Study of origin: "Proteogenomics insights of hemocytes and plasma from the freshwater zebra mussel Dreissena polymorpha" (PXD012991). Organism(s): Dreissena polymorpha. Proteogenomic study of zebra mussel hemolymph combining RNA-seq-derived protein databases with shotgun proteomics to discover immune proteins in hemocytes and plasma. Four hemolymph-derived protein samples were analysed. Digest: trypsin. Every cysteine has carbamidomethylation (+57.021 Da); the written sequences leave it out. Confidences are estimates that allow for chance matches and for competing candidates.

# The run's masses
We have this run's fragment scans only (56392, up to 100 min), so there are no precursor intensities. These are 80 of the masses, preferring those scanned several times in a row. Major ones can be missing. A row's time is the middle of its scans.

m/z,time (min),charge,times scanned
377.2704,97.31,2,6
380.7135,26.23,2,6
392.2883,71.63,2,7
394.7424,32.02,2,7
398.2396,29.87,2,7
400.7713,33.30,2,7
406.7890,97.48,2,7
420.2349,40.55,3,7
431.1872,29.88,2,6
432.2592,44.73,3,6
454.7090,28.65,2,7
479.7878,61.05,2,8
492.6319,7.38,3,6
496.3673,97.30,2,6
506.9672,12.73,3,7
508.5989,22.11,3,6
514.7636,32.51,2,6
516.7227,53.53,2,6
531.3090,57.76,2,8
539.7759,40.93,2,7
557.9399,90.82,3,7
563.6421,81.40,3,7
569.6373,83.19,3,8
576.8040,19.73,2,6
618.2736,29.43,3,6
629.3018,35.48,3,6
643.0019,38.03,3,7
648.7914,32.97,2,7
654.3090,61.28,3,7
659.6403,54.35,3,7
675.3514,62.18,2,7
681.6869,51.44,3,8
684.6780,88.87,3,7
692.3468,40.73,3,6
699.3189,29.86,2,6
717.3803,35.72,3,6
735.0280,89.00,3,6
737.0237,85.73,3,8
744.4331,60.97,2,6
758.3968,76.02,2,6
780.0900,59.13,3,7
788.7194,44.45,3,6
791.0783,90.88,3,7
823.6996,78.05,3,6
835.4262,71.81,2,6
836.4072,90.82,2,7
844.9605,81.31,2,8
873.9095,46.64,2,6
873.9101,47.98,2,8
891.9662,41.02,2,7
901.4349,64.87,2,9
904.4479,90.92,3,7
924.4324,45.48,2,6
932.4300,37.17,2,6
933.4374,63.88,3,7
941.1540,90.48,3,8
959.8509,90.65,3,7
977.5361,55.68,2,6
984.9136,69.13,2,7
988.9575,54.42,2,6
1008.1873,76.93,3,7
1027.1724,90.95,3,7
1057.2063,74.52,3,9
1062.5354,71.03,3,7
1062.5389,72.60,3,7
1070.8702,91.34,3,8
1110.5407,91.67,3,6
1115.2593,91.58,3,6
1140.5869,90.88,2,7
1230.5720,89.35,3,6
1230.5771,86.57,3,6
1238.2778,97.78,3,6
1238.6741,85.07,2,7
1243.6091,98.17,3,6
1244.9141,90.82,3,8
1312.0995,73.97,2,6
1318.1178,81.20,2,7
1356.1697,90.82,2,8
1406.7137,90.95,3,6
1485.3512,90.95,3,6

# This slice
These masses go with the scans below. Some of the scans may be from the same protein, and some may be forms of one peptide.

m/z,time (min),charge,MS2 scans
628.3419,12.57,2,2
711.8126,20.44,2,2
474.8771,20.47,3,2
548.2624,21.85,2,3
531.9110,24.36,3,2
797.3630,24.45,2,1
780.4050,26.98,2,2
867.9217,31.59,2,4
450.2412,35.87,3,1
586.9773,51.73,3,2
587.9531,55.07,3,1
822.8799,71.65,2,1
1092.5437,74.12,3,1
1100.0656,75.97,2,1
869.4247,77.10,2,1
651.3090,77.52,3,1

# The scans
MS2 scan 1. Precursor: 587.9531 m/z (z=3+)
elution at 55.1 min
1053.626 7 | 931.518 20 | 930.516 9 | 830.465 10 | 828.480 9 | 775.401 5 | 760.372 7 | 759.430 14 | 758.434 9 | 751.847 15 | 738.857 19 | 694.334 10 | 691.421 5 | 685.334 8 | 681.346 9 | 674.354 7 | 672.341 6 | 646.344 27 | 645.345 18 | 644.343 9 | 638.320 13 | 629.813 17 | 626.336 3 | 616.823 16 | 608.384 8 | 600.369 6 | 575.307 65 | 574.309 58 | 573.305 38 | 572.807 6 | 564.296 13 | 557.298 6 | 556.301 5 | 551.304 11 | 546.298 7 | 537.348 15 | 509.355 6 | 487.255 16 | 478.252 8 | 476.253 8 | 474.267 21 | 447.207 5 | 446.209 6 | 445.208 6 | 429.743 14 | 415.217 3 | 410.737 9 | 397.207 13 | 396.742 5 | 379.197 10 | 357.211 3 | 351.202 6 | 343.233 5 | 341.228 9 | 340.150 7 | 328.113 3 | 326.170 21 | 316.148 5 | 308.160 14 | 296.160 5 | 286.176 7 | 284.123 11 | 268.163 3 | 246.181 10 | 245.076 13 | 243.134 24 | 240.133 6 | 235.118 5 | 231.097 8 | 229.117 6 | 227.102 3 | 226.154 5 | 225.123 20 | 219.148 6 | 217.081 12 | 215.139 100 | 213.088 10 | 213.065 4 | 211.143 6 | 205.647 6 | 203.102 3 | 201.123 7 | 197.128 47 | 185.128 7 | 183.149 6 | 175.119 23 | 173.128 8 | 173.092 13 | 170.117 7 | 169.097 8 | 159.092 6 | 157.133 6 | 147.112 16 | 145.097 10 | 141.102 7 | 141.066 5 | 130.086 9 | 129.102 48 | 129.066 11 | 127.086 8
Peptide call: ELDEMK[Carbamyl]DRLDAVER [good, 85%]
Protein: Myosin motor domain-containing protein (DPMN_026642, A0A9D4RDQ0)
Ion assignments:
175.119: y1
474.267: y4
429.743: y7(2+)
487.255: y8(2+)
572.807: y9(2+)
638.320: y10(2+)
243.134: b2
478.252: y8-H2O(2+)
564.296: y9-NH3(2+)
629.813: y10-NH3(2+)
694.334: y11-NH3(2+)
751.847: y12-NH3(2+)
225.123: b2-H2O
340.150: b3-H2O
215.139: a2

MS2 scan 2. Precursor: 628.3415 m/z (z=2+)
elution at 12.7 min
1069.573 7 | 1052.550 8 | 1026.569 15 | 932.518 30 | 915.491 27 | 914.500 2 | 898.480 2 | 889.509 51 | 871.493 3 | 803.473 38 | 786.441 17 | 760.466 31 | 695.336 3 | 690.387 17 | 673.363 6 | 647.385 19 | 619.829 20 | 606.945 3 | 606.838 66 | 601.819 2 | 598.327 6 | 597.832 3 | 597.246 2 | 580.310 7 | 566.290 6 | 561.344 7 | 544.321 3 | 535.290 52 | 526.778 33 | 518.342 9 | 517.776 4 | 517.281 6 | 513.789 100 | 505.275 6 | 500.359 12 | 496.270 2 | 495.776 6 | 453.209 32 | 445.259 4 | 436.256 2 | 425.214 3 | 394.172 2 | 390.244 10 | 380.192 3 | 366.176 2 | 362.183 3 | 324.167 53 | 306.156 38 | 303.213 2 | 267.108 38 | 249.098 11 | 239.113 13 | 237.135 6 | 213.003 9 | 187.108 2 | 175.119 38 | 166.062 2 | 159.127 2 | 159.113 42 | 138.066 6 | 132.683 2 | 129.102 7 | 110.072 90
Peptide call: SVHELEK[Carbamyl]SKR [good, 90%]
Protein: Myosin motor domain-containing protein (DPMN_026642, A0A9D4RDQ0)
Ion assignments:
175.119: y1
303.213: y2
390.244: y3
561.344: y4
690.387: y5
803.473: y6
932.518: y7
1069.573: y8
535.290: y8(2+)
187.108: b2
324.167: b3
453.209: b4
566.290: b5
695.336: b6
544.321: y4-NH3
673.363: y5-NH3
786.441: y6-NH3
914.500: y7-H2O
915.491: y7-NH3
1052.550: y8-NH3
526.778: y8-NH3(2+)
306.156: b3-H2O
159.113: a2
425.214: a4
619.829: parent-NH3(2+)
237.135: internal VH
239.113: internal HE-CO
249.098: internal HE-H2O
267.108: internal HE
362.183: internal HEL-H2O
366.176: internal VHE
380.192: internal HEL
110.072: imm. H

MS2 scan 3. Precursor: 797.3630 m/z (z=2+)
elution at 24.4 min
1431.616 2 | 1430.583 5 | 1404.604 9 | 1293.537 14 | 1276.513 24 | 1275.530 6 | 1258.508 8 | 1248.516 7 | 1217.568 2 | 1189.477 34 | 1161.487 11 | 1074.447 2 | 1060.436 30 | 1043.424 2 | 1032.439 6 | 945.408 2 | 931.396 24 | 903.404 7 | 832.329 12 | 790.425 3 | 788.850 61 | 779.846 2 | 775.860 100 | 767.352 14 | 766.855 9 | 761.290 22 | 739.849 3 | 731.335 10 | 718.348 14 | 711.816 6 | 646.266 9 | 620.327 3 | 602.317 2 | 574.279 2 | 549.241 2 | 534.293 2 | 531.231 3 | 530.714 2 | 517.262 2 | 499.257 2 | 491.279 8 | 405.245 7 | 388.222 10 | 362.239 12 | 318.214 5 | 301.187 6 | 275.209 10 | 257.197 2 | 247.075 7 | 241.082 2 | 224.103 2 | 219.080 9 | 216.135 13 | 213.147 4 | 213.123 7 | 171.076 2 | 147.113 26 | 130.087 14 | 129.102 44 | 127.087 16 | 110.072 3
Peptide call: DMAGRDDAVEESK[Carbamyl]K [good, 90%]
Protein: Myosin motor domain-containing protein (DPMN_026642, A0A9D4RDQ0)
Ion assignments:
147.113: y1
318.214: y2
405.245: y3
534.293: y4
739.849: y13(2+)
247.075: b2
531.231: b5
646.266: b6
761.290: b7
832.329: b8
931.396: b9
1060.436: b10
1189.477: b11
1276.513: b12
129.102: y1-H2O
130.087: y1-NH3
301.187: y2-NH3
388.222: y3-NH3
517.262: y4-NH3
731.335: y13-NH3(2+)
1258.508: b12-H2O
1430.583: b13-NH3
219.080: a2
903.404: a9
1032.439: a10
1161.487: a11
1248.516: a12
788.850: parent-NH3(2+)

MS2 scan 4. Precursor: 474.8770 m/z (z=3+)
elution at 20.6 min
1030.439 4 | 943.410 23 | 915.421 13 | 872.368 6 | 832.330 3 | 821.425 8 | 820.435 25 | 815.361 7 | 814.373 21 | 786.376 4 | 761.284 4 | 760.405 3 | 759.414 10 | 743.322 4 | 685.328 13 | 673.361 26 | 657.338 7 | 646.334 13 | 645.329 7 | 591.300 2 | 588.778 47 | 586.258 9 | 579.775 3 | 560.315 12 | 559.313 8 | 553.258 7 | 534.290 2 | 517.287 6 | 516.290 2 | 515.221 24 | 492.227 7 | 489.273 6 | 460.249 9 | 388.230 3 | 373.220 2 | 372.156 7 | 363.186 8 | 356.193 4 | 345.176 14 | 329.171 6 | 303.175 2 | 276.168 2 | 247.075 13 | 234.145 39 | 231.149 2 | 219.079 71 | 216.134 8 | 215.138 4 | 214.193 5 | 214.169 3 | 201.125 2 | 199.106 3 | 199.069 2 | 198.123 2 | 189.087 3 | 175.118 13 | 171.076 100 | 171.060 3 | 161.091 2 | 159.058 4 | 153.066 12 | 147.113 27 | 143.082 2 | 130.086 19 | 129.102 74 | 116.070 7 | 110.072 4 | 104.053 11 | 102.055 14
Compared with scan 3, the neutral mass is about 171.10 Da lighter. Shared peaks include scan 3's b2, b7, b8 and y1. Moved by the same mass: that scan's y3 to 234.145 (y2 here), y4 to 363.186 (y3 here).
Peptide call: DMAGRDDAVEESK [firm, 99%]
Protein: Myosin motor domain-containing protein (DPMN_026642, A0A9D4RDQ0)
Ion assignments:
147.113: y1
234.145: y2
363.186: y3
492.227: y4
591.300: y5
553.258: y10(2+)
588.778: y11(2+)
247.075: b2
761.284: b7
832.330: b8
129.102: y1-H2O
130.086: y1-NH3
216.134: y2-H2O
345.176: y3-H2O
579.775: y11-H2O(2+)
219.079: a2
102.055: imm. E
104.053: imm. M

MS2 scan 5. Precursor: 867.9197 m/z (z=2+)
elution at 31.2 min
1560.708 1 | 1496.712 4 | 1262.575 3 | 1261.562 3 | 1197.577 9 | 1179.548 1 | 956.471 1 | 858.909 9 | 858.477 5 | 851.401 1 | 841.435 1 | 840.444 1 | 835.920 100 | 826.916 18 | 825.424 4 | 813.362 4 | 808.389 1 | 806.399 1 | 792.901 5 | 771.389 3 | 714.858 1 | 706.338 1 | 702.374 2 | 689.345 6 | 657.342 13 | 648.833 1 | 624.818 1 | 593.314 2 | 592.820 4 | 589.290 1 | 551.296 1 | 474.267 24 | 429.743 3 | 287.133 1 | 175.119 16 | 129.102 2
Relative to scan 1, the neutral mass is about 27.01 Da lighter. The peaks in common include that scan's y1, y4 and y7(2+). Shifted by that mass, divided by the ion's charge: scan 1's y10(2+) to 624.818.
Peptide call: ELDEM[Oxidation]KDRLDAVER [firm, 99%]
Protein: Myosin motor domain-containing protein (DPMN_026642, A0A9D4RDQ0)
Ion assignments:
175.119: y1
474.267: y4
589.290: y5
702.374: y6
858.477: y7
429.743: y7(2+)
551.296: y9(2+)
624.818: y10(2+)
689.345: y11(2+)
1261.562: b10
1560.708: b13
287.133: y2-NH3
841.435: y7-NH3
956.471: y8-NH3
592.820: y10-CH4SO(2+)
657.342: y11-CH4SO(2+)
813.362: b7-CH4SO
1496.712: b13-CH4SO
835.920: parent-CH4SO(2+)
858.909: parent-H2O(2+)
1262.575: b10 isotope

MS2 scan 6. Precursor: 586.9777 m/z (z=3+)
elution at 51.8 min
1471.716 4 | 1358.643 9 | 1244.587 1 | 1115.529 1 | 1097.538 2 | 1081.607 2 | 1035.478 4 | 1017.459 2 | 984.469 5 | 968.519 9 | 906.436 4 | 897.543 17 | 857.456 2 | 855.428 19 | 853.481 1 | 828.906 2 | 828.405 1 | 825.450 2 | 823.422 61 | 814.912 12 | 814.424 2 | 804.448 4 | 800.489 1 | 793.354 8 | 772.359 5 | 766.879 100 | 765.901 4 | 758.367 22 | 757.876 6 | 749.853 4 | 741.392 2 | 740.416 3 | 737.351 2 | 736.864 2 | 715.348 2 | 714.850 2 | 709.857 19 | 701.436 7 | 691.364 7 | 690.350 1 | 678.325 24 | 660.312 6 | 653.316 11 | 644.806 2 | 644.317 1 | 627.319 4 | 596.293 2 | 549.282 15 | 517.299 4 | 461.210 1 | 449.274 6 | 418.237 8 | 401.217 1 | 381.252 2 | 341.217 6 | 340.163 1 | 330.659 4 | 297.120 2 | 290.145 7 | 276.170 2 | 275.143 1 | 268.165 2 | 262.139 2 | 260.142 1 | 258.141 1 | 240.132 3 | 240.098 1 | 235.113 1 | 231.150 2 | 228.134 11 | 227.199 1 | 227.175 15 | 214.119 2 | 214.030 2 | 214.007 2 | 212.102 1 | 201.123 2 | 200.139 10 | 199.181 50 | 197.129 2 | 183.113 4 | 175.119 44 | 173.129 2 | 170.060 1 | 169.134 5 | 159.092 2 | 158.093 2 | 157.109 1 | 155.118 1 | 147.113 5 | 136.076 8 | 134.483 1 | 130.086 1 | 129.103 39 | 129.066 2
Peptide call: ILNLNRELDEMKDR [firm, 99%]
Protein: Myosin motor domain-containing protein (DPMN_026642, A0A9D4RDQ0)
Ion assignments:
175.119: y1
290.145: y2
418.237: y3
549.282: y4
275.143: y4(2+)
678.325: y5
793.354: y6
906.436: y7
1035.478: y8
596.293: y9(2+)
653.316: y10(2+)
709.857: y11(2+)
766.879: y12(2+)
823.422: y13(2+)
227.175: b2
341.217: b3
1081.607: b9
157.109: y1-H2O
158.093: y1-NH3
401.217: y3-NH3
660.312: y5-H2O
330.659: y5-H2O(2+)
1017.459: y8-H2O
644.806: y10-NH3(2+)
757.876: y12-H2O(2+)
758.367: y12-NH3(2+)
814.912: y13-NH3(2+)
199.181: a2
200.139: internal LN-CO
228.134: internal LN
260.142: internal MK

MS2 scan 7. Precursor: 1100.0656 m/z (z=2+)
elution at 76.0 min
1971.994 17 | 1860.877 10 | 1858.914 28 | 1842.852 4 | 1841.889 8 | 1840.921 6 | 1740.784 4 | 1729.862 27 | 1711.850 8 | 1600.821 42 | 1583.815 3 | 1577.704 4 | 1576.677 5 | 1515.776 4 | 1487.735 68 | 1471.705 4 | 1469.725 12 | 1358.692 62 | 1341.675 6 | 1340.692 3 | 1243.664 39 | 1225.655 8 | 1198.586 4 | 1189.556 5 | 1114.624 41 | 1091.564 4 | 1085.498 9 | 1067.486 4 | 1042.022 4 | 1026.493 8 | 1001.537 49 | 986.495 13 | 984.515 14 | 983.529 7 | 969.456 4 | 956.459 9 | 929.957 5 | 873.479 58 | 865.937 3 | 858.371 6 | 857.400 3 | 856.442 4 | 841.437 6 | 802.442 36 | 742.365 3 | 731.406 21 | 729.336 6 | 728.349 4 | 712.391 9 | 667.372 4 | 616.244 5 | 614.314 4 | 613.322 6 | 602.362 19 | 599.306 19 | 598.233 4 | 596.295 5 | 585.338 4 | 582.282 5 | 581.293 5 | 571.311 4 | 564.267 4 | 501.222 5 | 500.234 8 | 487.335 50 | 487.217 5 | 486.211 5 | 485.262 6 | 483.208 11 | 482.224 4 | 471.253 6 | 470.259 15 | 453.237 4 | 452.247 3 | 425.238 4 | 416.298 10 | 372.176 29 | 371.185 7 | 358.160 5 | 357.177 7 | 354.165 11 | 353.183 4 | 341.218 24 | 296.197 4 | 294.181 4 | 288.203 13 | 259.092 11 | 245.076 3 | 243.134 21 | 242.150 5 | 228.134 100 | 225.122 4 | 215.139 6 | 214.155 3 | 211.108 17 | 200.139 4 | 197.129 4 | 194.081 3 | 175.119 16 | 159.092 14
Peptide call: VQIEELEDELQAAEDAKLR [firm, 99%]
Protein: Myosin motor domain-containing protein (DPMN_026642, A0A9D4RDQ0)
Ion assignments:
175.119: y1
288.203: y2
416.298: y3
487.335: y4
602.362: y5
731.406: y6
802.442: y7
873.479: y8
1001.537: y9
1114.624: y10
1243.664: y11
1358.692: y12
1487.735: y13
1600.821: y14
1729.862: y15
1858.914: y16
929.957: y16(2+)
1971.994: y17
986.495: y17(2+)
228.134: b2
341.218: b3
470.259: b4
599.306: b5
712.391: b6
841.437: b7
956.459: b8
1085.498: b9
1198.586: b10
585.338: y5-NH3
983.529: y9-H2O
984.515: y9-NH3
1225.655: y11-H2O
1340.692: y12-H2O
1341.675: y12-NH3
1469.725: y13-H2O
1711.850: y15-H2O
1841.889: y16-NH3
1042.022: y18-NH3(2+)
211.108: b2-NH3
452.247: b4-H2O
453.237: b4-NH3
581.293: b5-H2O
582.282: b5-NH3
1067.486: b9-H2O
200.139: a2
571.311: a5
214.155: internal QI-CO
215.139: internal IE-CO
225.122: internal IE-H2O
242.150: internal QI
243.134: internal IE
245.076: internal ED
259.092: internal EE
354.165: internal IEE-H2O
358.160: internal LED
372.176: internal IEE
485.262: internal IEEL
500.234: internal QIEE
501.222: internal EELE

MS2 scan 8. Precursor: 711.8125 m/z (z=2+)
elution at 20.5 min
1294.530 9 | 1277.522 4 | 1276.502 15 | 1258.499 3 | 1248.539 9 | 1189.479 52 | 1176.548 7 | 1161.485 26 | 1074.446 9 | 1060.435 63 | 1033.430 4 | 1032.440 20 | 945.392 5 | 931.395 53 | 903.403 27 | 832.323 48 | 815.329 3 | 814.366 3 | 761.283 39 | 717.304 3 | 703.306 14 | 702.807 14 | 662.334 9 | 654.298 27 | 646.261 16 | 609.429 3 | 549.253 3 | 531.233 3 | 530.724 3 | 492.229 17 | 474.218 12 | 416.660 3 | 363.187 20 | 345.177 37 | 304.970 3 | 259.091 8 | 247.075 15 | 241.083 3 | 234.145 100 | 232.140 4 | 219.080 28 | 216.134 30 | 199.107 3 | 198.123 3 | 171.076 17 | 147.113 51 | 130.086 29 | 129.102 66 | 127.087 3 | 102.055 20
The same neutral mass as scan 4, in a different charge state and at about the same time. Shared peaks include scan 4's b2, b7, b8, y1, y2, y3 and y4.
Peptide call: DMAGRDDAVEESK [firm, 99%]
Protein: Myosin motor domain-containing protein (DPMN_026642, A0A9D4RDQ0)
Ion assignments:
147.113: y1
234.145: y2
363.187: y3
492.229: y4
662.334: y6
1176.548: y11
654.298: y12(2+)
247.075: b2
531.233: b5
646.261: b6
761.283: b7
832.323: b8
931.395: b9
1060.435: b10
530.724: b10(2+)
1189.479: b11
1276.502: b12
129.102: y1-H2O
130.086: y1-NH3
216.134: y2-H2O
345.177: y3-H2O
474.218: y4-H2O
1258.499: b12-H2O
219.080: a2
903.403: a9
1032.440: a10
1161.485: a11
702.807: parent-H2O(2+)
241.083: internal EE-H2O
259.091: internal EE
102.055: imm. E
703.306: parent-H2O(2+) isotope

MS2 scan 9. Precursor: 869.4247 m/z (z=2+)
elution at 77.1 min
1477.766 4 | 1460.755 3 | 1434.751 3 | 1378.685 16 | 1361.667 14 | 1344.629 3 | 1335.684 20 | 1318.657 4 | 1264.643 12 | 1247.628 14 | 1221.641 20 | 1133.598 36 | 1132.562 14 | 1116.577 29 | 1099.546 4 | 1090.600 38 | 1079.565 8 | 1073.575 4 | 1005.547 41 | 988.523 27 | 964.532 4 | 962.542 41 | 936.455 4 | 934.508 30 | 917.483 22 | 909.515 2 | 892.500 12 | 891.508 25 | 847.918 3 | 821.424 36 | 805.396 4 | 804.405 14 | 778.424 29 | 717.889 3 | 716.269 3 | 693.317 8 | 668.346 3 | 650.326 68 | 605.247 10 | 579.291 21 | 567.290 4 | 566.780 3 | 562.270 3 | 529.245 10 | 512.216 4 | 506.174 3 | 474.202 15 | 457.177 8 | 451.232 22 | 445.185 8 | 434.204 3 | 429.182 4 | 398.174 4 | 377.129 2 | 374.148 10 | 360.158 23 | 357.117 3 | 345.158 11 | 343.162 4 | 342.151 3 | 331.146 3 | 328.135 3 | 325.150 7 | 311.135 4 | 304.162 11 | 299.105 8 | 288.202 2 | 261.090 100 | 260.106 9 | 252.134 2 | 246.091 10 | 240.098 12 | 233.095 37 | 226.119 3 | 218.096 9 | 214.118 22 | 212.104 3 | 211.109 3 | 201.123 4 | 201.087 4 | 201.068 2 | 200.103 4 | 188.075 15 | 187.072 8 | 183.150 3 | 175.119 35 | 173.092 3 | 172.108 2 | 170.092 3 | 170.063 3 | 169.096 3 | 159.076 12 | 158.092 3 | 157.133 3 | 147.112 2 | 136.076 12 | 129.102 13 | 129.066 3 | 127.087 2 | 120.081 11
Peptide call: MEVNMQALK[Carbamyl]AQFER [good, 90%]
Protein: Myosin motor domain-containing protein (DPMN_026642, A0A9D4RDQ0)
Ion assignments:
175.119: y1
304.162: y2
451.232: y3
579.291: y4
650.326: y5
821.424: y6
934.508: y7
1005.547: y8
1133.598: y9
1264.643: y10
1378.685: y11
1477.766: y12
261.090: b2
360.158: b3
474.202: b4
605.247: b5
158.092: y1-NH3
434.204: y3-NH3
562.270: y4-NH3
804.405: y6-NH3
917.483: y7-NH3
988.523: y8-NH3
1116.577: y9-NH3
1247.628: y10-NH3
1361.667: y11-NH3
1460.755: y12-NH3
342.151: b3-H2O
457.177: b4-NH3
716.269: b6-NH3
233.095: a2
172.108: internal QA-CO
200.103: internal QA
214.118: internal VN
218.096: internal NM-CO
246.091: internal NM
260.106: internal MQ
325.150: internal EVN-H2O
331.146: internal MQA
343.162: internal EVN
345.158: internal VNM
374.148: internal NMQ
445.185: internal NMQA
120.081: imm. F

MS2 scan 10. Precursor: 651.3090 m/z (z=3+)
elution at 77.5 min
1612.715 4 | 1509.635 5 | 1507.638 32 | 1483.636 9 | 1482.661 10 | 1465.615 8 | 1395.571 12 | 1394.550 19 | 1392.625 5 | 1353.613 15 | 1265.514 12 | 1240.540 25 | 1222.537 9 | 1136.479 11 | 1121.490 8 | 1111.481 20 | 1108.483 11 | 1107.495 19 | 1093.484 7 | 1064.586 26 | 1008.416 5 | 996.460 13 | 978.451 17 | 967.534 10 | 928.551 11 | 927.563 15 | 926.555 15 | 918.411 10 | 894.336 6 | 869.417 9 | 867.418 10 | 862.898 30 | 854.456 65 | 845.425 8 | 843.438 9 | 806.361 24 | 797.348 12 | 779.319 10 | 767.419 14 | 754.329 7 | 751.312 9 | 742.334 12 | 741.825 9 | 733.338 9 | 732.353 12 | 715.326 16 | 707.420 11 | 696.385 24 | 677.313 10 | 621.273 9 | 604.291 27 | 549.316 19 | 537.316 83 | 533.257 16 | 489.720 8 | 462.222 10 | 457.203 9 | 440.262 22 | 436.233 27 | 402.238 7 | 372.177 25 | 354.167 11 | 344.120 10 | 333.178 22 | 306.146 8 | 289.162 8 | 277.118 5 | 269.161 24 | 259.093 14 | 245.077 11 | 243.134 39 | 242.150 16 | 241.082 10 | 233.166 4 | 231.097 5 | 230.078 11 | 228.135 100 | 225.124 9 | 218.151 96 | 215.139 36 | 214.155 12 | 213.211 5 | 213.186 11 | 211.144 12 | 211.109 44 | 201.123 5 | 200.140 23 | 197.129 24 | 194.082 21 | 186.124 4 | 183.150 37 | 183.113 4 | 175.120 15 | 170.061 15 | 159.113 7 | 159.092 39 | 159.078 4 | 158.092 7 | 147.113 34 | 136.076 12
Against scan 7, the neutral mass is about 247.21 Da lighter. Shared peaks include that scan's b2. Shifted by that mass, divided by the ion's charge: that scan's y12 to 1111.481 (y10 here), y13 to 1240.540 (y11 here), y14 to 1353.613 (y12 here), y15 to 1482.661 (y13 here), y16(2+) to 806.361 (y14(2+) here).
Peptide call: VQIEELEDELQAAEDAK, carrying a sodium ion in place of a proton (+21.982 Da) at an undetermined site [good, 90%]
Protein: Myosin motor domain-containing protein (DPMN_026642, A0A9D4RDQ0)
Ion assignments:
147.113: y1
218.151: y2
333.178: y3
462.222: y4
533.257: y5
604.291: y6
732.353: y7
845.425: y8
1111.481: y10
1240.540: y11
1353.613: y12
677.313: y12(2+)
1482.661: y13
741.825: y13(2+)
806.361: y14(2+)
862.898: y15(2+)
228.135: b2
978.451: b8
1107.495: b9
201.123: y2-NH3
715.326: y7-NH3
1093.484: y10-H2O
1222.537: y11-H2O
1465.615: y13-NH3
797.348: y14-H2O(2+)
918.411: y16-NH3(2+)
211.109: b2-NH3
200.140: a2
354.167: internal IEE-H2O
372.177: internal IEE

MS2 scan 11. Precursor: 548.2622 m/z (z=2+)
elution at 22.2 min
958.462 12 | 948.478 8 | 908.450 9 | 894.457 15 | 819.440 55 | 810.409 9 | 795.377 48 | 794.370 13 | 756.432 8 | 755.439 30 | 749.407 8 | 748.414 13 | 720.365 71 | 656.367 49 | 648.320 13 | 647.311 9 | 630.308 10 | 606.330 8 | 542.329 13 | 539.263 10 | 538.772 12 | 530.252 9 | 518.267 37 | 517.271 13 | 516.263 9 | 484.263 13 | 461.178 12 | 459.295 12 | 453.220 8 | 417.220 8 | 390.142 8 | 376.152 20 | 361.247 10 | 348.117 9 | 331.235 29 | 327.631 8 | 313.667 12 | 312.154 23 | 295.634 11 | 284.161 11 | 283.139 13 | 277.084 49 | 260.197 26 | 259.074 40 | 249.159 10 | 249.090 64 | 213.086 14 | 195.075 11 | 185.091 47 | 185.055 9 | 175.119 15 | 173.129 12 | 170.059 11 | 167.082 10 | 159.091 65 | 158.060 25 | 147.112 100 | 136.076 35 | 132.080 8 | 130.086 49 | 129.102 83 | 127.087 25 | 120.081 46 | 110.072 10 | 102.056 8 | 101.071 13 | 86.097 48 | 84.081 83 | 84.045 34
Peptide call: M[Oxidation]EVNM[Oxidation]QALK [firm, 99%]
Protein: Myosin motor domain-containing protein (DPMN_026642, A0A9D4RDQ0)
Ion assignments:
147.112: y1
260.197: y2
331.235: y3
459.295: y4
606.330: y5
720.365: y6
819.440: y7
948.478: y8
277.084: b2
376.152: b3
129.102: y1-H2O
130.086: y1-NH3
542.329: y5-CH4SO
755.439: y7-CH4SO
213.086: b2-CH4SO
259.074: b2-H2O
312.154: b3-CH4SO
249.090: a2
516.263: parent-CH4SO(2+)
539.263: parent-H2O(2+)
390.142: internal NM[Oxidation]Q
461.178: internal NM[Oxidation]QA
84.045: imm. E-H2O
84.081: imm. K-NH3
86.097: imm. L/I
101.071: imm. Q
102.056: imm. E

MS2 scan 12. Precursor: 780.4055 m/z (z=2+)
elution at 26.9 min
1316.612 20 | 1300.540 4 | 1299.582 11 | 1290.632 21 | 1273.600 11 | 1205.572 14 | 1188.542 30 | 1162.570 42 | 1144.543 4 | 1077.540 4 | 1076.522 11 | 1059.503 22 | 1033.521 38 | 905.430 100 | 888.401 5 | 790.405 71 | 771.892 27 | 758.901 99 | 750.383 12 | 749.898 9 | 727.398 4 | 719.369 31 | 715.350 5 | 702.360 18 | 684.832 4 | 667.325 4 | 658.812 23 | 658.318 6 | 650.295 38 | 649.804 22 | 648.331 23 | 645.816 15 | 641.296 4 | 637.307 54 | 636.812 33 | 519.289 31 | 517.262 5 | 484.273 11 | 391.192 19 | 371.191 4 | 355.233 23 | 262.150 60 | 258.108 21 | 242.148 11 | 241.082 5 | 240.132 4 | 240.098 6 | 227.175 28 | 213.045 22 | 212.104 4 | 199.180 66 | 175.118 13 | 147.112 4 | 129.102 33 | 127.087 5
Peptide call: LLQEK[Carbamyl]DAAEKESR [fair, 65%]; or [Carbamyl]-LLQEKDAAEKESR [speculative, 25%]
Positional isomers that this scan does not fully resolve.
Protein: Myosin motor domain-containing protein (DPMN_026642, A0A9D4RDQ0)
Ion assignments for the first candidate:
175.118: y1
262.150: y2
391.192: y3
519.289: y4
648.331: y5
719.369: y6
790.405: y7
905.430: y8
1076.522: y9
1205.572: y10
667.325: y11(2+)
227.175: b2
355.233: b3
484.273: b4
888.401: y8-NH3
1059.503: y9-NH3
1188.542: y10-NH3
1316.612: y11-NH3
658.318: y11-H2O(2+)
658.812: y11-NH3(2+)
715.350: y12-NH3(2+)
684.832: b12-NH3(2+)
199.180: a2
771.892: parent-NH3(2+)
240.098: internal QE-H2O
242.148: internal LQ
258.108: internal QE
371.191: internal LQE

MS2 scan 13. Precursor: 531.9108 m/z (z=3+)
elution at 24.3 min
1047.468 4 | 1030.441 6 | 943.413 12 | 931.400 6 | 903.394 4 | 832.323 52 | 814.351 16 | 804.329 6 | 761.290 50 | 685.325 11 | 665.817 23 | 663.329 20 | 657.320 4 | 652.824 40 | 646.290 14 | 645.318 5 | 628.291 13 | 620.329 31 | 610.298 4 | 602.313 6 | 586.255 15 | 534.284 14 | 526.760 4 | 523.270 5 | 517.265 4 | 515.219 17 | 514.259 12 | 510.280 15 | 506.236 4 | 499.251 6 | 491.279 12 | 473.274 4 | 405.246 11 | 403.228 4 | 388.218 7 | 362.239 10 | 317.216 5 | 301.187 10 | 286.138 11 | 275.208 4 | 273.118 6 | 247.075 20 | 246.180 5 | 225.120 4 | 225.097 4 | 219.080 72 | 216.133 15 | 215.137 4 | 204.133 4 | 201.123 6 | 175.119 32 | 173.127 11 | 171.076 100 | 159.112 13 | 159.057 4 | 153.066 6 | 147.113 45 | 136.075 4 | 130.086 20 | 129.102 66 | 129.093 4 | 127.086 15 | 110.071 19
Same neutral mass as scan 3, in a different charge state and at about the same time. The peaks in common include scan 3's b2, b7, b8, b9, y1, y3 and y4.
Peptide call: DMAGRDDAVEESK[Carbamyl]K [good, 85%]
Protein: Myosin motor domain-containing protein (DPMN_026642, A0A9D4RDQ0)
Ion assignments:
147.113: y1
405.246: y3
534.284: y4
663.329: y5
610.298: y10(2+)
247.075: b2
761.290: b7
832.323: b8
931.400: b9
129.102: y1-H2O
130.086: y1-NH3
301.187: y2-NH3
388.218: y3-NH3
517.265: y4-NH3
645.318: y5-H2O
665.817: y12-NH3(2+)
219.080: a2
804.329: a8
903.394: a9
286.138: internal DAV

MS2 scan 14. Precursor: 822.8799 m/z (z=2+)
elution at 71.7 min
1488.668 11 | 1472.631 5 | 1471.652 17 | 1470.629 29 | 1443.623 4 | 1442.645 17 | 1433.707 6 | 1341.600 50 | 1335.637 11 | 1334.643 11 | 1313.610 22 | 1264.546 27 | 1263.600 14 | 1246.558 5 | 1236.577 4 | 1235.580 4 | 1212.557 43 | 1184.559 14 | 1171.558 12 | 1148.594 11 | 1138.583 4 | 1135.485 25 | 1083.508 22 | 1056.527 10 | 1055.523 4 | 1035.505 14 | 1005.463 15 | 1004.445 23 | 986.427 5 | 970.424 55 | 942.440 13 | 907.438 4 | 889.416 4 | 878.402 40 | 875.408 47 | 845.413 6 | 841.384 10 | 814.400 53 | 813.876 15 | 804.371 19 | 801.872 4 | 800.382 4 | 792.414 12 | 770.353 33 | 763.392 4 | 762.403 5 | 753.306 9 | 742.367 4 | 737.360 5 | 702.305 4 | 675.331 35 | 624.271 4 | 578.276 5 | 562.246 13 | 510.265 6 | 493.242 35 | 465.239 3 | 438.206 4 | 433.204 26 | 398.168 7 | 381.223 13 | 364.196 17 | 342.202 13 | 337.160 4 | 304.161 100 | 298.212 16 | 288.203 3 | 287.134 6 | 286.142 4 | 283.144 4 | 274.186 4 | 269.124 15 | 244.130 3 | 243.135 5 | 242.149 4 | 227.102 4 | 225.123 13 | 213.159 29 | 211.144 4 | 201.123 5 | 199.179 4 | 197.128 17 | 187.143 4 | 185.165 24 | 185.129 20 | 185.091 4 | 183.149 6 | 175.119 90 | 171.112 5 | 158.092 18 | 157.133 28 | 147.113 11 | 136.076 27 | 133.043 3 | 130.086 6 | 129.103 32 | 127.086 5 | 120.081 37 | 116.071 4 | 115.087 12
Peptide call: [Gln->pyro-Glu]-QLREMEAELEEER [firm, 99%]
Protein: Myosin motor domain-containing protein (DPMN_026642, A0A9D4RDQ0)
Ion assignments:
175.119: y1
304.161: y2
433.204: y3
562.246: y4
675.331: y5
804.371: y6
875.408: y7
438.206: y7(2+)
1004.445: y8
1135.485: y9
1264.546: y10
225.123: b2
381.223: b3
510.265: b4
770.353: b6
841.384: b7
970.424: b8
1083.508: b9
1212.557: b10
1341.600: b11
1470.629: b12
158.092: y1-NH3
287.134: y2-NH3
986.427: y8-H2O
702.305: y11-NH3(2+)
364.196: b3-NH3
493.242: b4-NH3
624.271: b5-NH3
197.128: a2
1055.523: a9
1184.559: a10
1442.645: a12
813.876: parent-H2O(2+)
243.135: internal EL

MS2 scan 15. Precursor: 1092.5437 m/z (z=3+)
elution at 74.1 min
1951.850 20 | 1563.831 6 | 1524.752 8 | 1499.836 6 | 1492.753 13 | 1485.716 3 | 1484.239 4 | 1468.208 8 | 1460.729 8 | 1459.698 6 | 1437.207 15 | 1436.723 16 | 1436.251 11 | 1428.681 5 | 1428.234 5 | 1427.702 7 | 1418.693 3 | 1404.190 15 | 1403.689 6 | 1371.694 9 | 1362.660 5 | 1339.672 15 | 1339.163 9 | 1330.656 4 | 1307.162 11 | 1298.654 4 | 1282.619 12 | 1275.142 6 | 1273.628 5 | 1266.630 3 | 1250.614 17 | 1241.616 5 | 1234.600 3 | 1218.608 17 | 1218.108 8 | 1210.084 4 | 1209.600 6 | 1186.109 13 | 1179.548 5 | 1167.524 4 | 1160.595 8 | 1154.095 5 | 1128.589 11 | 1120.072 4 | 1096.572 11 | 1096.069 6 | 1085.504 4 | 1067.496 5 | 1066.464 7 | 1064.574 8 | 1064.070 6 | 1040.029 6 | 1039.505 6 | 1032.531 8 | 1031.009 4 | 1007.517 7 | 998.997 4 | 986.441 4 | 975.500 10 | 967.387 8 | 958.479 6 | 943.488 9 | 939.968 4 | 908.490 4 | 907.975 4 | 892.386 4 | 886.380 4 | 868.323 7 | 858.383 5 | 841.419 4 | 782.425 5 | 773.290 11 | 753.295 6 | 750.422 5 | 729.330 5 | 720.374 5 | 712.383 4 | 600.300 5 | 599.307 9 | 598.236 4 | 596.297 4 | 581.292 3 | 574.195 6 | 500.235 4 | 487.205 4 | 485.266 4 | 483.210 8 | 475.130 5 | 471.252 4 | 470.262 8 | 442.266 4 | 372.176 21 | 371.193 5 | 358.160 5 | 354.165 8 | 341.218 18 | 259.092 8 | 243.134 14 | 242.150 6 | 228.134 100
Relative to scan 7, the neutral mass is about 1076.49 Da heavier. Recurring here: scan 7's b2, b3, b4, b5, b6, b7 and b9. Shifted by that mass, divided by the ion's charge: that scan's y4 to 1563.831 (y13 here), y16(2+) to 1468.208 (y25(2+) here), y17(2+) to 1524.752 (y26(2+) here).
Peptide call: VQIEELEDELQAAEDAKLRM[Oxidation]EVNM[Oxidation]QALK [good, 90%]
Protein: Myosin motor domain-containing protein (DPMN_026642, A0A9D4RDQ0)
Ion assignments:
720.374: y6
1563.831: y13
782.425: y13(2+)
939.968: y16(2+)
975.500: y17(2+)
1039.505: y18(2+)
1096.069: y19(2+)
1160.595: y20(2+)
1218.108: y21(2+)
1282.619: y22(2+)
1339.163: y23(2+)
1403.689: y24(2+)
1468.208: y25(2+)
1524.752: y26(2+)
228.134: b2
341.218: b3
470.262: b4
599.307: b5
712.383: b6
841.419: b7
1085.504: b9
442.266: y4-NH3
1234.600: y10-NH3
1499.836: y13-CH4SO
750.422: y13-CH4SO(2+)
907.975: y16-CH4SO(2+)
1031.009: y18-NH3(2+)
1064.070: y19-CH4SO(2+)
1128.589: y20-CH4SO(2+)
1186.109: y21-CH4SO(2+)
1209.600: y21-NH3(2+)
1273.628: y22-H2O(2+)
1307.162: y23-CH4SO(2+)
1330.656: y23-NH3(2+)
1371.694: y24-CH4SO(2+)
1459.698: y25-NH3(2+)
1492.753: y26-CH4SO(2+)
581.292: b5-H2O
1067.496: b9-H2O
354.165: internal IEE-H2O
358.160: internal LED
371.193: internal QIE
372.176: internal IEE
485.266: internal IEEL
487.205: internal ELED
500.235: internal QIEE
1064.574: y19-CH4SO(2+) isotope
1096.572: y19(2+) isotope
1218.608: y21(2+) isotope
1339.672: y23(2+) isotope
1404.190: y24(2+) isotope

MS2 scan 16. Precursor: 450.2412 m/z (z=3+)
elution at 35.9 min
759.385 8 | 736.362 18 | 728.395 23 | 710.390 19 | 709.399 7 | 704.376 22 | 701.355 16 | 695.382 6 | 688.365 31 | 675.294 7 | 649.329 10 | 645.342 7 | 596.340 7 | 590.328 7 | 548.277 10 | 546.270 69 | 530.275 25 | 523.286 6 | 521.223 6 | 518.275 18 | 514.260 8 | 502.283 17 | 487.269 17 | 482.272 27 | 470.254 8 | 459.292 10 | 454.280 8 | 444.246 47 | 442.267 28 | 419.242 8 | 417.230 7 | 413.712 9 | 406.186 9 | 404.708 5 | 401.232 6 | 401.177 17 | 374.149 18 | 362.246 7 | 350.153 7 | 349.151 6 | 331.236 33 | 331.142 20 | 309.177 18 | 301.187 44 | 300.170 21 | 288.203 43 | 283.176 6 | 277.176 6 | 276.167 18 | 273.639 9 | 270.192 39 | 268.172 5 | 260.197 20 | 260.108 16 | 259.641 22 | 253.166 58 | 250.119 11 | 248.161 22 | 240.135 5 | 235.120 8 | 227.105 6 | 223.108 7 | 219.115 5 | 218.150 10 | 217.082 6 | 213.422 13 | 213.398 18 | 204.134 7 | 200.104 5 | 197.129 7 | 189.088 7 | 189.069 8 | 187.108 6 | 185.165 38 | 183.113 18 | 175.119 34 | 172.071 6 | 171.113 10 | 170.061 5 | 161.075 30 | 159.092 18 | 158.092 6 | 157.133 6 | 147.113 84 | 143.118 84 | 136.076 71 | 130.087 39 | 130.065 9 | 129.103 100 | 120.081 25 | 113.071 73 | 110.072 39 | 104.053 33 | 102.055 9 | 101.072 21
Against scan 11, the neutral mass is about 253.19 Da heavier. The peaks in common include that scan's y1, y2, y3 and y4.
Peptide call: LRM[Oxidation]EVNMQALK [firm, 99%]
Protein: Myosin motor domain-containing protein (DPMN_026642, A0A9D4RDQ0)
Ion assignments:
147.113: y1
260.197: y2
331.236: y3
459.292: y4
590.328: y5
704.376: y6
270.192: b2
417.230: b3
546.270: b4
273.639: b4(2+)
645.342: b5
759.385: b6
129.103: y1-H2O
130.087: y1-NH3
442.267: y4-NH3
253.166: b2-NH3
482.272: b4-CH4SO
695.382: b6-CH4SO
518.275: a4
331.142: internal MQA
374.149: internal NMQ
101.072: imm. Q
102.055: imm. E
104.053: imm. M

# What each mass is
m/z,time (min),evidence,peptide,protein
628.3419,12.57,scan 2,SVHELEK[Carbamyl]SKR,Myosin motor domain-containing protein (A0A9D4RDQ0)
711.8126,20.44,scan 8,DMAGRDDAVEESK,Myosin motor domain-containing protein (A0A9D4RDQ0)
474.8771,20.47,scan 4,DMAGRDDAVEESK,Myosin motor domain-containing protein (A0A9D4RDQ0)
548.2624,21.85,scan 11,M[Oxidation]EVNM[Oxidation]QALK,Myosin motor domain-containing protein (A0A9D4RDQ0)
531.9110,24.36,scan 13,DMAGRDDAVEESK[Carbamyl]K,Myosin motor domain-containing protein (A0A9D4RDQ0)
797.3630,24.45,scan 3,DMAGRDDAVEESK[Carbamyl]K,Myosin motor domain-containing protein (A0A9D4RDQ0)
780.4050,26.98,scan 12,LLQEK[Carbamyl]DAAEKESR (site uncertain),Myosin motor domain-containing protein (A0A9D4RDQ0)
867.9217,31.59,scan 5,ELDEM[Oxidation]KDRLDAVER,Myosin motor domain-containing protein (A0A9D4RDQ0)
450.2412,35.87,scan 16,LRM[Oxidation]EVNMQALK,Myosin motor domain-containing protein (A0A9D4RDQ0)
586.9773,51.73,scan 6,ILNLNRELDEMKDR,Myosin motor domain-containing protein (A0A9D4RDQ0)
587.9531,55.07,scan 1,ELDEMK[Carbamyl]DRLDAVER,Myosin motor domain-containing protein (A0A9D4RDQ0)
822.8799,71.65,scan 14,[Gln->pyro-Glu]-QLREMEAELEEER,Myosin motor domain-containing protein (A0A9D4RDQ0)
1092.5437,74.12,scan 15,VQIEELEDELQAAEDAKLRM[Oxidation]EVNM[Oxidation]QALK,Myosin motor domain-containing protein (A0A9D4RDQ0)
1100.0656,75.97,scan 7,VQIEELEDELQAAEDAKLR,Myosin motor domain-containing protein (A0A9D4RDQ0)
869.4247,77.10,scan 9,MEVNMQALK[Carbamyl]AQFER,Myosin motor domain-containing protein (A0A9D4RDQ0)
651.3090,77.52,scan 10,VQIEELEDELQAAEDAK + a sodium ion in place of a proton (+21.982 Da) (site open),Myosin motor domain-containing protein (A0A9D4RDQ0)

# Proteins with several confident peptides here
- Scans 1, 2, 3, 4, 5, 6, 7, 8, 9, 10, 11, 12, 13, 14, 15 and 16: 13 peptides of Myosin motor domain-containing protein (DPMN_026642, A0A9D4RDQ0). These scans cover residues 1360-1372, 1378-1397, 1419-1428, 1439-1485 and 1490-1502 of its 1856 residues.